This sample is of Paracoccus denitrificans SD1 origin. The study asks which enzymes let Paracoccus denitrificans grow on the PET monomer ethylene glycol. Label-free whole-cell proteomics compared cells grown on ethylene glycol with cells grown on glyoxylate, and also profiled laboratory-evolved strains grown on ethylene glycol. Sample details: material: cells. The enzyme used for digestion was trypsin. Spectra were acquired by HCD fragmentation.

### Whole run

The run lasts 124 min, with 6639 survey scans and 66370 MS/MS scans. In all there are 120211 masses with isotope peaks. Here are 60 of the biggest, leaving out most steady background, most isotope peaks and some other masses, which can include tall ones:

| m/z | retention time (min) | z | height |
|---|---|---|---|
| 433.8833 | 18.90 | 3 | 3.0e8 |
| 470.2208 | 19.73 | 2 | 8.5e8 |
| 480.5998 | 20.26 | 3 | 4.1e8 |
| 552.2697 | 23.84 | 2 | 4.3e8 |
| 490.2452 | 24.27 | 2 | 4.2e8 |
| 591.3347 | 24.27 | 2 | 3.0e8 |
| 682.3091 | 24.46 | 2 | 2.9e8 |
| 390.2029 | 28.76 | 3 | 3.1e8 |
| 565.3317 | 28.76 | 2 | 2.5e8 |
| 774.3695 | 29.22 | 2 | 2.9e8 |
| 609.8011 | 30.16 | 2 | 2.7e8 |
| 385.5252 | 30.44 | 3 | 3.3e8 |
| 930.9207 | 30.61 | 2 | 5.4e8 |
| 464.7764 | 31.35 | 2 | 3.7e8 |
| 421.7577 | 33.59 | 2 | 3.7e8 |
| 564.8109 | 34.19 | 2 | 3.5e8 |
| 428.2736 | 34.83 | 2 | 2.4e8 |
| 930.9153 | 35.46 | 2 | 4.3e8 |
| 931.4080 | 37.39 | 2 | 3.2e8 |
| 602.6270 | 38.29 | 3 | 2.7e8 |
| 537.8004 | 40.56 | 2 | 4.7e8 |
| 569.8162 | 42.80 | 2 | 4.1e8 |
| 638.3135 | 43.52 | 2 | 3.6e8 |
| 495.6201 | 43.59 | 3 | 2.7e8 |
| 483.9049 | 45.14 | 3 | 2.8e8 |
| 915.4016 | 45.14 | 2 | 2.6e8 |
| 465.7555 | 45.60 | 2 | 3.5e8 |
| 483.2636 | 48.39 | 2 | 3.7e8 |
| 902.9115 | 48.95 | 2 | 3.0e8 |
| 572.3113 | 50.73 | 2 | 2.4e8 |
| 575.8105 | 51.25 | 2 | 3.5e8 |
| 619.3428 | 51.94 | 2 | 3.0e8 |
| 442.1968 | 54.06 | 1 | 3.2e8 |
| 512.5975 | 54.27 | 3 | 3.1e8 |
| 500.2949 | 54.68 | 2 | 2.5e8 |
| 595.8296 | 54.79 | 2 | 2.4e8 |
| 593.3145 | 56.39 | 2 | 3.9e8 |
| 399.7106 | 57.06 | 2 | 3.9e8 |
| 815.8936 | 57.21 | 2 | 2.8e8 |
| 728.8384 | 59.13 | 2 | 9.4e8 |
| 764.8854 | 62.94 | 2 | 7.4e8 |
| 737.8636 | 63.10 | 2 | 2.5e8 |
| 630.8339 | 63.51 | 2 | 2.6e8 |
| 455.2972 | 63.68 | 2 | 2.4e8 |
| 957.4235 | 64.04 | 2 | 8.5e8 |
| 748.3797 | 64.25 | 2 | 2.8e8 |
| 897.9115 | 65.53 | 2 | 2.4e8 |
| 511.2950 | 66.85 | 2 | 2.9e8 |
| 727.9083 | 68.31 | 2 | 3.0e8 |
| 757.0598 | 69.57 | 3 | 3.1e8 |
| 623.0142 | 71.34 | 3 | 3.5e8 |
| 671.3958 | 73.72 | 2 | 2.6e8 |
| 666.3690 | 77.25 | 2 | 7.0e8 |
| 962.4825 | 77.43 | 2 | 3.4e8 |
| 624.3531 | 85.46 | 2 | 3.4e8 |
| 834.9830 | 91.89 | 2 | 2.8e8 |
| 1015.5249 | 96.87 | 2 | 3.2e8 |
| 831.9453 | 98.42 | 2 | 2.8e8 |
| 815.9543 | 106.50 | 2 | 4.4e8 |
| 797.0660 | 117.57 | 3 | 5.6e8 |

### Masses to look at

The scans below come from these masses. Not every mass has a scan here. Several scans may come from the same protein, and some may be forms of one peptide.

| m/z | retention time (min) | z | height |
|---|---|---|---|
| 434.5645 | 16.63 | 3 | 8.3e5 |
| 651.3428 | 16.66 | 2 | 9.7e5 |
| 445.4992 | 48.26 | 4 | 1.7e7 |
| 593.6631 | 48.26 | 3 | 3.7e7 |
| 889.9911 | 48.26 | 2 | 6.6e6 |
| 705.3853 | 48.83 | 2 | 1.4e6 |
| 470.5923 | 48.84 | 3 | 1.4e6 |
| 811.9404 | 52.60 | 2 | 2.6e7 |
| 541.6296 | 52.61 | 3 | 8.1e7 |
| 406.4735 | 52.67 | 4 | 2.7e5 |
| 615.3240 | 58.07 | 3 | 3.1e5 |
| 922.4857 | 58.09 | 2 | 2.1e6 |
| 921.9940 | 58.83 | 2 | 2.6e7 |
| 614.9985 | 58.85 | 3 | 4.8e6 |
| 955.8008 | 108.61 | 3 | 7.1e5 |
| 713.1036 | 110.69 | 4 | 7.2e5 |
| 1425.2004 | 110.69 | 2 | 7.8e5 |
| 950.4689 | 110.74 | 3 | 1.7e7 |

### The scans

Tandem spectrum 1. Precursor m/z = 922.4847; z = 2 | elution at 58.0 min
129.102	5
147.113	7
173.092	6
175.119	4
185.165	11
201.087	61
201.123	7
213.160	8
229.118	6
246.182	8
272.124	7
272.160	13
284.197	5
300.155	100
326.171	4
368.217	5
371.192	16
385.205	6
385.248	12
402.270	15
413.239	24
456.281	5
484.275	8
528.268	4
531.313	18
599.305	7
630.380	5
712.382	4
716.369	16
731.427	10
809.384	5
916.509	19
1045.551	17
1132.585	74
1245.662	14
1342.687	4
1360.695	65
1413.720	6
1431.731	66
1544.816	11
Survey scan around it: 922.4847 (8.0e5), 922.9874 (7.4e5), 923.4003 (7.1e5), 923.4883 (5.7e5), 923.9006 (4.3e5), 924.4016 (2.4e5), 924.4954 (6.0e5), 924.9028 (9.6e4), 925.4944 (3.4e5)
Plausible peptides:
- AEVIAN[+0.9840]LSEGQTVEGVVK | high
From: 30S ribosomal protein S1 (Pden_3786, A1B8K8)
Fragment annotation:
- y1-H2O, 129.10
- y1, 147.11
- a2, 173.09
- VI-CO internal, 185.17
- b2, 201.09
- LS internal, 201.12
- VI internal, 213.16
- EV internal, 229.12
- y2, 246.18
- a3, 272.16
- VIA internal, 284.20
- b3, 300.16
- VEGV internal, 385.21
- y4-NH3, 385.25
- y4, 402.27
- b4, 413.24
- a5, 456.28
- b5, 484.28
- y5, 531.31
- b6, 599.31
- y6, 630.38
- b7, 712.38
- y14²⁺, 716.37
- y7, 731.43
- y9, 916.51
- y10, 1045.55
- y11, 1132.59
- y12, 1245.66
- y13-H2O, 1342.69
- y13, 1360.70
- y14-H2O, 1413.72
- y14, 1431.73
- y15, 1544.82

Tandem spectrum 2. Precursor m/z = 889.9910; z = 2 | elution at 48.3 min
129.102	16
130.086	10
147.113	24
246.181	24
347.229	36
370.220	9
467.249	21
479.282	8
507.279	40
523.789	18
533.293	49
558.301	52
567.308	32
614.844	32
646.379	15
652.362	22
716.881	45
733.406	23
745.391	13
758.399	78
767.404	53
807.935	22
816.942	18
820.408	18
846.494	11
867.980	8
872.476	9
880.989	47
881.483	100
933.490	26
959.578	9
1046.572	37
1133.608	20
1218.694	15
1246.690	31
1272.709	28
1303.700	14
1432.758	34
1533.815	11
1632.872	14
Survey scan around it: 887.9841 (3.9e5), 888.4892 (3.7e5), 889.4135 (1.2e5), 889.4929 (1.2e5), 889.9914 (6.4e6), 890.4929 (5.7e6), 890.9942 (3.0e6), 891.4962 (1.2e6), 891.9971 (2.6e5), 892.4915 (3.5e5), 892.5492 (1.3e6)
Plausible peptides:
- RVNHPSEILSIGETVK | high
From: 30S ribosomal protein S1 (Pden_3786, A1B8K8)
Fragment annotation:
- y1-H2O, 129.10
- y1-NH3, 130.09
- y1, 147.11
- y2, 246.18
- y3, 347.23
- b3, 370.22
- b8²⁺, 467.25
- a4, 479.28
- b4, 507.28
- b9²⁺, 523.79
- y5, 533.29
- b10-H2O²⁺, 558.30
- b10²⁺, 567.31
- b11-H2O²⁺, 614.84
- y6, 646.38
- b12²⁺, 652.36
- b13²⁺, 716.88
- y7, 733.41
- b14-H2O²⁺, 758.40
- b14²⁺, 767.40
- b15-H2O²⁺, 807.94
- b15²⁺, 816.94
- b7, 820.41
- y8, 846.49
- p-H2O²⁺, 880.99
- p-NH3²⁺, 881.48
- b8, 933.49
- y9, 959.58
- b9, 1046.57
- b10, 1133.61
- a11, 1218.69
- b11, 1246.69
- y12, 1272.71
- b13, 1432.76
- b14, 1533.82
- b15, 1632.87

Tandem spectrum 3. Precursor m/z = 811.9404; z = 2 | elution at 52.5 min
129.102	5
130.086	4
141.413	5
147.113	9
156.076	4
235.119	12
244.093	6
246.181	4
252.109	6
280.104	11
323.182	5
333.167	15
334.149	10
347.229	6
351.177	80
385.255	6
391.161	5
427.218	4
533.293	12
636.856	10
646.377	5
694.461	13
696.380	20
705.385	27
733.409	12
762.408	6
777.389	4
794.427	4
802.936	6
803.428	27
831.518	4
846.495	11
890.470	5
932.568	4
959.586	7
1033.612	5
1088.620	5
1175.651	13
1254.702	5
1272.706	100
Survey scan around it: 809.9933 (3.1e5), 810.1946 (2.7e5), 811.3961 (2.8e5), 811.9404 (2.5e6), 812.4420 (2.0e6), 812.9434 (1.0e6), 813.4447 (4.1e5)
Against scan 2, this peptide measures about 156.10 Da lighter. Recurring here: scan 2's y2, y3, y5, y6, y7, y8, y9 and y12. Shifted by that mass: scan 2's b4 to 351.18 (b3 here), b8 to 777.39 (b7 here), b9 to 890.47 (b8 here).
Plausible peptides:
- VNHPSEILSIGETVK | high
From: 30S ribosomal protein S1 (Pden_3786, A1B8K8)
Fragment annotation:
- y1-H2O, 129.10
- y1-NH3, 130.09
- y1, 147.11
- HP internal, 235.12
- y2, 246.18
- NH internal, 252.11
- a3, 323.18
- b3-H2O, 333.17
- b3-NH3, 334.15
- y3, 347.23
- b3, 351.18
- PSEI internal, 427.22
- y5, 533.29
- y12²⁺, 636.86
- y6, 646.38
- y13-H2O²⁺, 696.38
- y13²⁺, 705.39
- y7, 733.41
- y14²⁺, 762.41
- b7, 777.39
- p-H2O²⁺, 802.94
- p-NH3²⁺, 803.43
- y8, 846.50
- b8, 890.47
- y9, 959.59
- y10, 1088.62
- y11, 1175.65
- y12-H2O, 1254.70
- y12, 1272.71

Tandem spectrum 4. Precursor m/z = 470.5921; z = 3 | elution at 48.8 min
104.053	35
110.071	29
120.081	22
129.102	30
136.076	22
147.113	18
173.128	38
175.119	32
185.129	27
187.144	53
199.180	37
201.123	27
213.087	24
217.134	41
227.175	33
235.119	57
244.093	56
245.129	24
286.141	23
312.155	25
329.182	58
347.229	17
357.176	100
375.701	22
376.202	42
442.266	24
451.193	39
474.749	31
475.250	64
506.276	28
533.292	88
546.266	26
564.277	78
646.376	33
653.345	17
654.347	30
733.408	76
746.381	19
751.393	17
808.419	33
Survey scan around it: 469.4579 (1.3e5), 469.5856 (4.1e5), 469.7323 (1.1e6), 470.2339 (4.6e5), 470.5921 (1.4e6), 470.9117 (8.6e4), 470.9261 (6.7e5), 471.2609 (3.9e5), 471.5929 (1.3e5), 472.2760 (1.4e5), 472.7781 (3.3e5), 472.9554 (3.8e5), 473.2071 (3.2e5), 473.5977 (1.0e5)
Compared with scan 3, this peptide measures about 213.11 Da lighter. The peaks in common include that scan's y1, y3, y5, y6 and y7. Moved by the same mass: scan 3's b7 to 564.28 (b5 here).
Plausible peptides:
- HPSEILSIGETVK | high
From: 30S ribosomal protein S1 (Pden_3786, A1B8K8)
Fragment annotation:
- Imm-H, 110.07
- y1-H2O, 129.10
- y1, 147.11
- b2, 235.12
- y3, 347.23
- b4, 451.19
- y5, 533.29
- b5-H2O, 546.27
- b5, 564.28
- y6, 646.38
- y7, 733.41
- b7-H2O, 746.38

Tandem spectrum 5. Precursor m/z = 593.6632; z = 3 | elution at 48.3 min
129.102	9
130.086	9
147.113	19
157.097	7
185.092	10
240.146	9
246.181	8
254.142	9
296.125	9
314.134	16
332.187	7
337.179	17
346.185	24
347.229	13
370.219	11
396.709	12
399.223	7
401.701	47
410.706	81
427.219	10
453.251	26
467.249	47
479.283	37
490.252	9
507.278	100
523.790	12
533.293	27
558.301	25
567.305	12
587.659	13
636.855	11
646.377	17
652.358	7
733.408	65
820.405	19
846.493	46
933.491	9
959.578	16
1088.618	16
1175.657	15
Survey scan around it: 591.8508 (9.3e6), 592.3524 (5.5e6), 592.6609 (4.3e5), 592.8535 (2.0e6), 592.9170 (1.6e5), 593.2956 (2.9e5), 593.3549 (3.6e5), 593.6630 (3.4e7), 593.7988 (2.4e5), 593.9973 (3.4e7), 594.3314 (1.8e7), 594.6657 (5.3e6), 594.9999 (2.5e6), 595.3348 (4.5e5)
The same neutral mass as scan 2, in a different charge state and at about the same time. The peaks in common include scan 2's y1, y2, y3, y5, y6, y7, y8 and y9.
Plausible peptides:
- RVNHPSEILSIGETVK | high
From: 30S ribosomal protein S1 (Pden_3786, A1B8K8)
Fragment annotation:
- y1-H2O, 129.10
- y1-NH3, 130.09
- y1, 147.11
- PS-CO internal, 157.10
- PS internal, 185.09
- y2, 246.18
- b4²⁺, 254.14
- PSE-H2O internal, 296.13
- PSE internal, 314.13
- b6-H2O²⁺, 337.18
- b6²⁺, 346.19
- y3, 347.23
- b3, 370.22
- b7-H2O²⁺, 401.70
- b7²⁺, 410.71
- PSEI internal, 427.22
- b8²⁺, 467.25
- a4, 479.28
- b4-NH3, 490.25
- b4, 507.28
- b9²⁺, 523.79
- y5, 533.29
- b10-H2O²⁺, 558.30
- b10²⁺, 567.31
- p-H2O³⁺, 587.66
- y12²⁺, 636.86
- y6, 646.38
- b12²⁺, 652.36
- y7, 733.41
- b7, 820.41
- y8, 846.49
- b8, 933.49
- y9, 959.58
- y10, 1088.62
- y11, 1175.66

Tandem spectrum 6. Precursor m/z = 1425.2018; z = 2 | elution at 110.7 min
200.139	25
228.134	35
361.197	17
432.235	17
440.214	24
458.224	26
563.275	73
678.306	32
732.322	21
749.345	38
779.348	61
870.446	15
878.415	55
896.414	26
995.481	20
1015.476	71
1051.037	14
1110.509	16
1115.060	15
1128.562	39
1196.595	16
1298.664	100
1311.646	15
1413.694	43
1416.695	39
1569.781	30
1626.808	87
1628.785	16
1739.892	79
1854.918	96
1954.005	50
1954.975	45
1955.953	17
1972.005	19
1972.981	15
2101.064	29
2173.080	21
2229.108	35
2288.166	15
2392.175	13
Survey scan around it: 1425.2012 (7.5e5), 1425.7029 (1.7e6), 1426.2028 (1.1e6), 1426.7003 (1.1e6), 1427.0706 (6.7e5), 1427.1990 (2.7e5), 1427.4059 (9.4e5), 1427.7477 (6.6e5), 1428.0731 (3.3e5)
Plausible peptides:
- NITEYGAFVDLGGVDGLLHVTDMAWR | high
From: 30S ribosomal protein S1 (Pden_3786, A1B8K8)
Fragment annotation:
- a2, 200.14
- b2, 228.13
- y2, 361.20
- y3, 432.24
- b4-H2O, 440.21
- b4, 458.22
- y4, 563.28
- b6, 678.31
- b7-NH3, 732.32
- b7, 749.35
- y6, 779.35
- y16²⁺, 870.45
- y7, 878.42
- b8, 896.41
- b9, 995.48
- y8, 1015.48
- y19²⁺, 1051.04
- b10, 1110.51
- y21²⁺, 1115.06
- y9, 1128.56
- y22²⁺, 1196.60
- y11, 1298.66
- y24²⁺, 1311.65
- y12, 1413.69
- p-NH3²⁺, 1416.70
- y14, 1569.78
- y15, 1626.81
- y16, 1739.89
- y17, 1854.92
- y19, 2101.06
- y21, 2229.11
- y22, 2392.18

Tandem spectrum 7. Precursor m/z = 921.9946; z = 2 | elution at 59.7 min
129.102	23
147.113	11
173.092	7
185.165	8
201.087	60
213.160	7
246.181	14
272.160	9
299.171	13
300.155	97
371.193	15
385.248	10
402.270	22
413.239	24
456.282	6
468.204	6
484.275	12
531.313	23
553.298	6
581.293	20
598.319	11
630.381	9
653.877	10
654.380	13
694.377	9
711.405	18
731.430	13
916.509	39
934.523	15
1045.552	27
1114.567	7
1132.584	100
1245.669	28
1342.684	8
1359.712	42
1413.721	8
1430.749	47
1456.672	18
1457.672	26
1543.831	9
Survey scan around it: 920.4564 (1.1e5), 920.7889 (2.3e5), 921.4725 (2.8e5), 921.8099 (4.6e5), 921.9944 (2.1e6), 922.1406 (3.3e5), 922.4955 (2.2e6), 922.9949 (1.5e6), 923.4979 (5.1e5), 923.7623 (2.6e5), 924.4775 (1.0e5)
Compared with scan 1, the neutral mass is about 0.98 Da lighter. The peaks in common include that scan's y4, y5, y6, y7, y9, y10, y11 and y12. Moved by the same mass: that scan's b6 to 598.32, b7 to 711.41, y13 to 1359.71, y14 to 1430.75, y15 to 1543.83.
Plausible peptides:
- AEVIANLSEGQTVEGVVK | high
From: 30S ribosomal protein S1 (Pden_3786, A1B8K8)
Fragment annotation:
- y1-H2O, 129.10
- y1, 147.11
- a2, 173.09
- VI-CO internal, 185.17
- b2, 201.09
- VI internal, 213.16
- y2, 246.18
- a3, 272.16
- IAN internal, 299.17
- b3, 300.16
- y4-NH3, 385.25
- y4, 402.27
- b4, 413.24
- a5, 456.28
- b5, 484.28
- y5, 531.31
- b6-NH3, 581.29
- b6, 598.32
- y6, 630.38
- b7-NH3, 694.38
- b7, 711.41
- y7, 731.43
- y9, 916.51
- y10, 1045.55
- y11-H2O, 1114.57
- y11, 1132.58
- y12, 1245.67
- y13-NH3, 1342.68
- y13, 1359.71
- y14-NH3, 1413.72
- y14, 1430.75
- y15, 1543.83

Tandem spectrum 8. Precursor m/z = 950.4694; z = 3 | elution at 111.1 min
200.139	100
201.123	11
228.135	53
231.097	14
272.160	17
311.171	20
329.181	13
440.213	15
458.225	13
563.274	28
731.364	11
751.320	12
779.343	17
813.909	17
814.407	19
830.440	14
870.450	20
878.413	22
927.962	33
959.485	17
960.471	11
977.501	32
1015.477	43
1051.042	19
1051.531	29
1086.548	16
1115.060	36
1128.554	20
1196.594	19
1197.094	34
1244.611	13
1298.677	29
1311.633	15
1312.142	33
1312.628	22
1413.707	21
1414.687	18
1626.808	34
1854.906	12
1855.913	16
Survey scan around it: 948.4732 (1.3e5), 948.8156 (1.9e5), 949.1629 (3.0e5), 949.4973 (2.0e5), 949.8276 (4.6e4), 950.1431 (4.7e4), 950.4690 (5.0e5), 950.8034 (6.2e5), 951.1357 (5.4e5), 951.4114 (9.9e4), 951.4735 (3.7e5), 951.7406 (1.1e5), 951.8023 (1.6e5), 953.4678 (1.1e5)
The same neutral mass as scan 6, in a different charge state and at about the same time. Recurring here: scan 6's y12, y15, y16²⁺, y17, y19²⁺, y21²⁺, y22²⁺ and y24²⁺.
Plausible peptides:
- NITEYGAFVDLGGVDGLLHVTDMAWR | high
From: 30S ribosomal protein S1 (Pden_3786, A1B8K8)
Fragment annotation:
- a2, 200.14
- VT internal, 201.12
- b2, 228.14
- TE internal, 231.10
- b3-H2O, 311.17
- b3, 329.18
- b4-H2O, 440.21
- b4, 458.23
- y4, 563.27
- y6, 779.34
- y15²⁺, 813.91
- y15²⁺ isotope, 814.41
- y16²⁺, 870.45
- y7, 878.41
- y17²⁺, 927.96
- y18²⁺, 977.50
- y8, 1015.48
- y19²⁺, 1051.04
- b21²⁺, 1086.55
- y21²⁺, 1115.06
- y9, 1128.55
- y22²⁺, 1196.59
- y22²⁺ isotope, 1197.09
- y11, 1298.68
- y24²⁺, 1311.63
- y24²⁺ isotope, 1312.14
- y12, 1413.71
- y15, 1626.81
- y17, 1854.91
- y17 isotope, 1855.91

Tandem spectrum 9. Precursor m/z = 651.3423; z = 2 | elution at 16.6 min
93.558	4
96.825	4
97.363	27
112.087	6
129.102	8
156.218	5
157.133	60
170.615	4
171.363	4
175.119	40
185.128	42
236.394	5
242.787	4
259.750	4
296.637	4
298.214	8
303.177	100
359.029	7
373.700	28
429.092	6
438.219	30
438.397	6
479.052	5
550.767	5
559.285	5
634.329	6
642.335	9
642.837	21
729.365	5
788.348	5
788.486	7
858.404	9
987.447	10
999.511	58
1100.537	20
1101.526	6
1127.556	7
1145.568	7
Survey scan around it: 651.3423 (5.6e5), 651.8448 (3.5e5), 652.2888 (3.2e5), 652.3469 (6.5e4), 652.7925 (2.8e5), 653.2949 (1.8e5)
Plausible peptides:
- AILEESRAEQR | high
From: 30S ribosomal protein S1 (Pden_3786, A1B8K8)
Fragment annotation:
- Imm-R-NH3, 112.09
- a2, 157.13
- y1, 175.12
- b2, 185.13
- b3, 298.21
- y2, 303.18
- y6²⁺, 373.70
- y7²⁺, 438.22
- y9-NH3²⁺, 550.77
- y9²⁺, 559.29
- p-H2O²⁺, 642.34
- p-NH3²⁺, 642.84
- y6-NH3, 729.37
- y7-NH3, 858.40
- y8-NH3, 987.45
- b9, 999.51
- y9-NH3, 1100.54
- b10, 1127.56

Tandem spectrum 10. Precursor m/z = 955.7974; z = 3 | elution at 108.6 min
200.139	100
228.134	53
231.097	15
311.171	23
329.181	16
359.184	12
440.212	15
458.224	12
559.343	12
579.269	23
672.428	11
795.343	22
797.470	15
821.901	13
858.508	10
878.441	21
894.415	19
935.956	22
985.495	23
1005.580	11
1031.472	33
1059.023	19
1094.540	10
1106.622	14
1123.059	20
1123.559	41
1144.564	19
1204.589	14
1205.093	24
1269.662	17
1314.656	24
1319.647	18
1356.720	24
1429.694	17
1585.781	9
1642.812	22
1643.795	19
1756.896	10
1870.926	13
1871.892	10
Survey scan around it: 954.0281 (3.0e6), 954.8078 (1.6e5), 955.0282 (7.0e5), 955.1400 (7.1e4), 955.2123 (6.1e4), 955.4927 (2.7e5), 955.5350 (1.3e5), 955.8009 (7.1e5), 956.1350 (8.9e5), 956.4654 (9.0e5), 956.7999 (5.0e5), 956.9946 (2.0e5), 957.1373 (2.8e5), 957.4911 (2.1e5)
Against scan 6, the neutral mass is about 15.98 Da heavier. Shared peaks include scan 6's b2 and b4. Shifted by that mass: that scan's y4 to 579.27, y6 to 795.34, y7 to 894.42, y8 to 1031.47, y9 to 1144.56.
Plausible peptides:
- NITEYGAFVDLGGVDGLLHVTDM[+15.9949]AWR | high
From: 30S ribosomal protein S1 (Pden_3786, A1B8K8)
Fragment annotation:
- a2, 200.14
- b2, 228.13
- TE internal, 231.10
- b3-H2O, 311.17
- b3, 329.18
- b4-H2O, 440.21
- b4, 458.22
- y4, 579.27
- y6, 795.34
- y15²⁺, 821.90
- y16²⁺, 878.44
- y7, 894.42
- y17²⁺, 935.96
- y18²⁺, 985.50
- y8, 1031.47
- y19²⁺, 1059.02
- y20²⁺, 1094.54
- y21²⁺, 1123.06
- y21²⁺ isotope, 1123.56
- y9, 1144.56
- y22²⁺, 1204.59
- y22²⁺ isotope, 1205.09
- y11, 1314.66
- y24²⁺, 1319.65
- y12, 1429.69
- y14, 1585.78
- y15, 1642.81
- y17, 1870.93

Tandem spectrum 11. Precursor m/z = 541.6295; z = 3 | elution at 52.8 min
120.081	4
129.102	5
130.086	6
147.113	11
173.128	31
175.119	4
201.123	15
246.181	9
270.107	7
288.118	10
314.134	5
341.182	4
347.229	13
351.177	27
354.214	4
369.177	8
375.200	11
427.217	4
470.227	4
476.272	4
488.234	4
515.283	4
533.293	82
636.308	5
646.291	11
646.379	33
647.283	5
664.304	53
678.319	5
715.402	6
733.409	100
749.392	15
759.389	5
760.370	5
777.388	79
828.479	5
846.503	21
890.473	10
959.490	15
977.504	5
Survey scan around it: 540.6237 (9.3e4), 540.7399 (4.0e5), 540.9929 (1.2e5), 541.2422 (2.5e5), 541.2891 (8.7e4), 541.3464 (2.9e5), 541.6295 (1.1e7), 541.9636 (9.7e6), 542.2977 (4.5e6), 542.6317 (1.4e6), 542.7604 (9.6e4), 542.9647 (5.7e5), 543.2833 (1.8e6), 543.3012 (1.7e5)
The same neutral mass as scan 3, at another charge and at about the same time. Recurring here: scan 3's b7, b8, y1, y2, y3, y5, y6 and y7.
Plausible peptides:
- VNHPSEILSIGETVK | high
From: 30S ribosomal protein S1 (Pden_3786, A1B8K8)
Fragment annotation:
- y1-H2O, 129.10
- y1-NH3, 130.09
- y1, 147.11
- LS-CO internal, 173.13
- LS internal, 201.12
- y2, 246.18
- GET-H2O internal, 270.11
- GET internal, 288.12
- PSE internal, 314.13
- y3, 347.23
- b3, 351.18
- PSEI internal, 427.22
- y4, 476.27
- y5-H2O, 515.28
- y5, 533.29
- a6, 636.31
- b6-H2O, 646.29
- y6, 646.38
- b6-NH3, 647.28
- b6, 664.30
- y7-H2O, 715.40
- y7, 733.41
- a7, 749.39
- b7, 777.39
- y8-H2O, 828.48
- b8, 890.47
- b9-H2O, 959.49
- b9, 977.50

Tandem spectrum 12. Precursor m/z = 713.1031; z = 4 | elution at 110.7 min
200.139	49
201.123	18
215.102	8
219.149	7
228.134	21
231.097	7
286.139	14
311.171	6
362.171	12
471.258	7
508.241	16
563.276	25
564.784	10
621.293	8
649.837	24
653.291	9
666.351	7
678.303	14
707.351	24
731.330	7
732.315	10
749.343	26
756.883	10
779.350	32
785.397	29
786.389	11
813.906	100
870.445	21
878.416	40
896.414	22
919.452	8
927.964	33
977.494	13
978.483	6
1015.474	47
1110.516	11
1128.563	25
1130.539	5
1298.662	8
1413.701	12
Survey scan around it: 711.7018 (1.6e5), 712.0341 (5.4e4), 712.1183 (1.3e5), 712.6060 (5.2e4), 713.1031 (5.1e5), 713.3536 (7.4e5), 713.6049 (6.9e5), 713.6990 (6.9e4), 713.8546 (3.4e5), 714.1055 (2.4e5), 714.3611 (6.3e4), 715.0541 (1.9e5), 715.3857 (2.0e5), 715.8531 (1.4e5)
Same neutral mass as scan 8, at another charge and at about the same time. Recurring here: scan 8's y8, y9, y11, y12, y15²⁺, y16²⁺, y17²⁺ and y18²⁺.
Plausible peptides:
- NITEYGAFVDLGGVDGLLHVTDMAWR | high
From: 30S ribosomal protein S1 (Pden_3786, A1B8K8)
Fragment annotation:
- a2, 200.14
- VT internal, 201.12
- VD internal, 215.10
- b2, 228.13
- TE internal, 231.10
- DLG internal, 286.14
- b3-H2O, 311.17
- FVD internal, 362.17
- y8²⁺, 508.24
- y4, 563.28
- y9²⁺, 564.78
- b5, 621.29
- y11²⁺, 649.84
- b6, 678.30
- y12²⁺, 707.35
- b7-H2O, 731.33
- b7-NH3, 732.32
- b7, 749.34
- y13²⁺, 756.88
- y6, 779.35
- y14²⁺, 785.40
- y15²⁺, 813.91
- y16²⁺, 870.45
- y7, 878.42
- b8, 896.41
- y17-NH3²⁺, 919.45
- y17²⁺, 927.96
- y18²⁺, 977.49
- y8, 1015.47
- b10, 1110.52
- y9, 1128.56
- y11, 1298.66
- y12, 1413.70

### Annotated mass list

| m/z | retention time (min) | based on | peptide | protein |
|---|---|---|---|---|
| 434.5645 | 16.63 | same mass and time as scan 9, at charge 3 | AILEESRAEQR | 30S ribosomal protein S1 (A1B8K8) |
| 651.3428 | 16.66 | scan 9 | AILEESRAEQR | 30S ribosomal protein S1 (A1B8K8) |
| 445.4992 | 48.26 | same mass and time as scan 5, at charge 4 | RVNHPSEILSIGETVK | 30S ribosomal protein S1 (A1B8K8) |
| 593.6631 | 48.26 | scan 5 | RVNHPSEILSIGETVK | 30S ribosomal protein S1 (A1B8K8) |
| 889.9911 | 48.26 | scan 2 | RVNHPSEILSIGETVK | 30S ribosomal protein S1 (A1B8K8) |
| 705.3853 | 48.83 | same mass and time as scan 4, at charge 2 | HPSEILSIGETVK | 30S ribosomal protein S1 (A1B8K8) |
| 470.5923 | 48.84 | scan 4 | HPSEILSIGETVK | 30S ribosomal protein S1 (A1B8K8) |
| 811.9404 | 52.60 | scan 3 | VNHPSEILSIGETVK | 30S ribosomal protein S1 (A1B8K8) |
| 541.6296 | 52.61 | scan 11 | VNHPSEILSIGETVK | 30S ribosomal protein S1 (A1B8K8) |
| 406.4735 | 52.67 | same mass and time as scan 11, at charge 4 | VNHPSEILSIGETVK | 30S ribosomal protein S1 (A1B8K8) |
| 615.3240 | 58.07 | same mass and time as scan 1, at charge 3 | AEVIAN[+0.9840]LSEGQTVEGVVK | 30S ribosomal protein S1 (A1B8K8) |
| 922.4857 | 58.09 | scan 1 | AEVIAN[+0.9840]LSEGQTVEGVVK | 30S ribosomal protein S1 (A1B8K8) |
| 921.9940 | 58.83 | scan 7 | AEVIANLSEGQTVEGVVK | 30S ribosomal protein S1 (A1B8K8) |
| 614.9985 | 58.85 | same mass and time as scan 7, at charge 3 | AEVIANLSEGQTVEGVVK | 30S ribosomal protein S1 (A1B8K8) |
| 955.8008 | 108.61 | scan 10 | NITEYGAFVDLGGVDGLLHVTDM[+15.9949]AWR | 30S ribosomal protein S1 (A1B8K8) |
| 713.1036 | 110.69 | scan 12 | NITEYGAFVDLGGVDGLLHVTDMAWR | 30S ribosomal protein S1 (A1B8K8) |
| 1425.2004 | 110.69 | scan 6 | NITEYGAFVDLGGVDGLLHVTDMAWR | 30S ribosomal protein S1 (A1B8K8) |
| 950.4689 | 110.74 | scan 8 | NITEYGAFVDLGGVDGLLHVTDMAWR | 30S ribosomal protein S1 (A1B8K8) |

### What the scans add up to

- Scans 1, 2, 3, 4, 5, 6, 7, 8, 9, 10, 11 and 12: 6 peptides of 30S ribosomal protein S1 (Pden_3786, A1B8K8). These scans cover residues 189-259 of its 571 residues.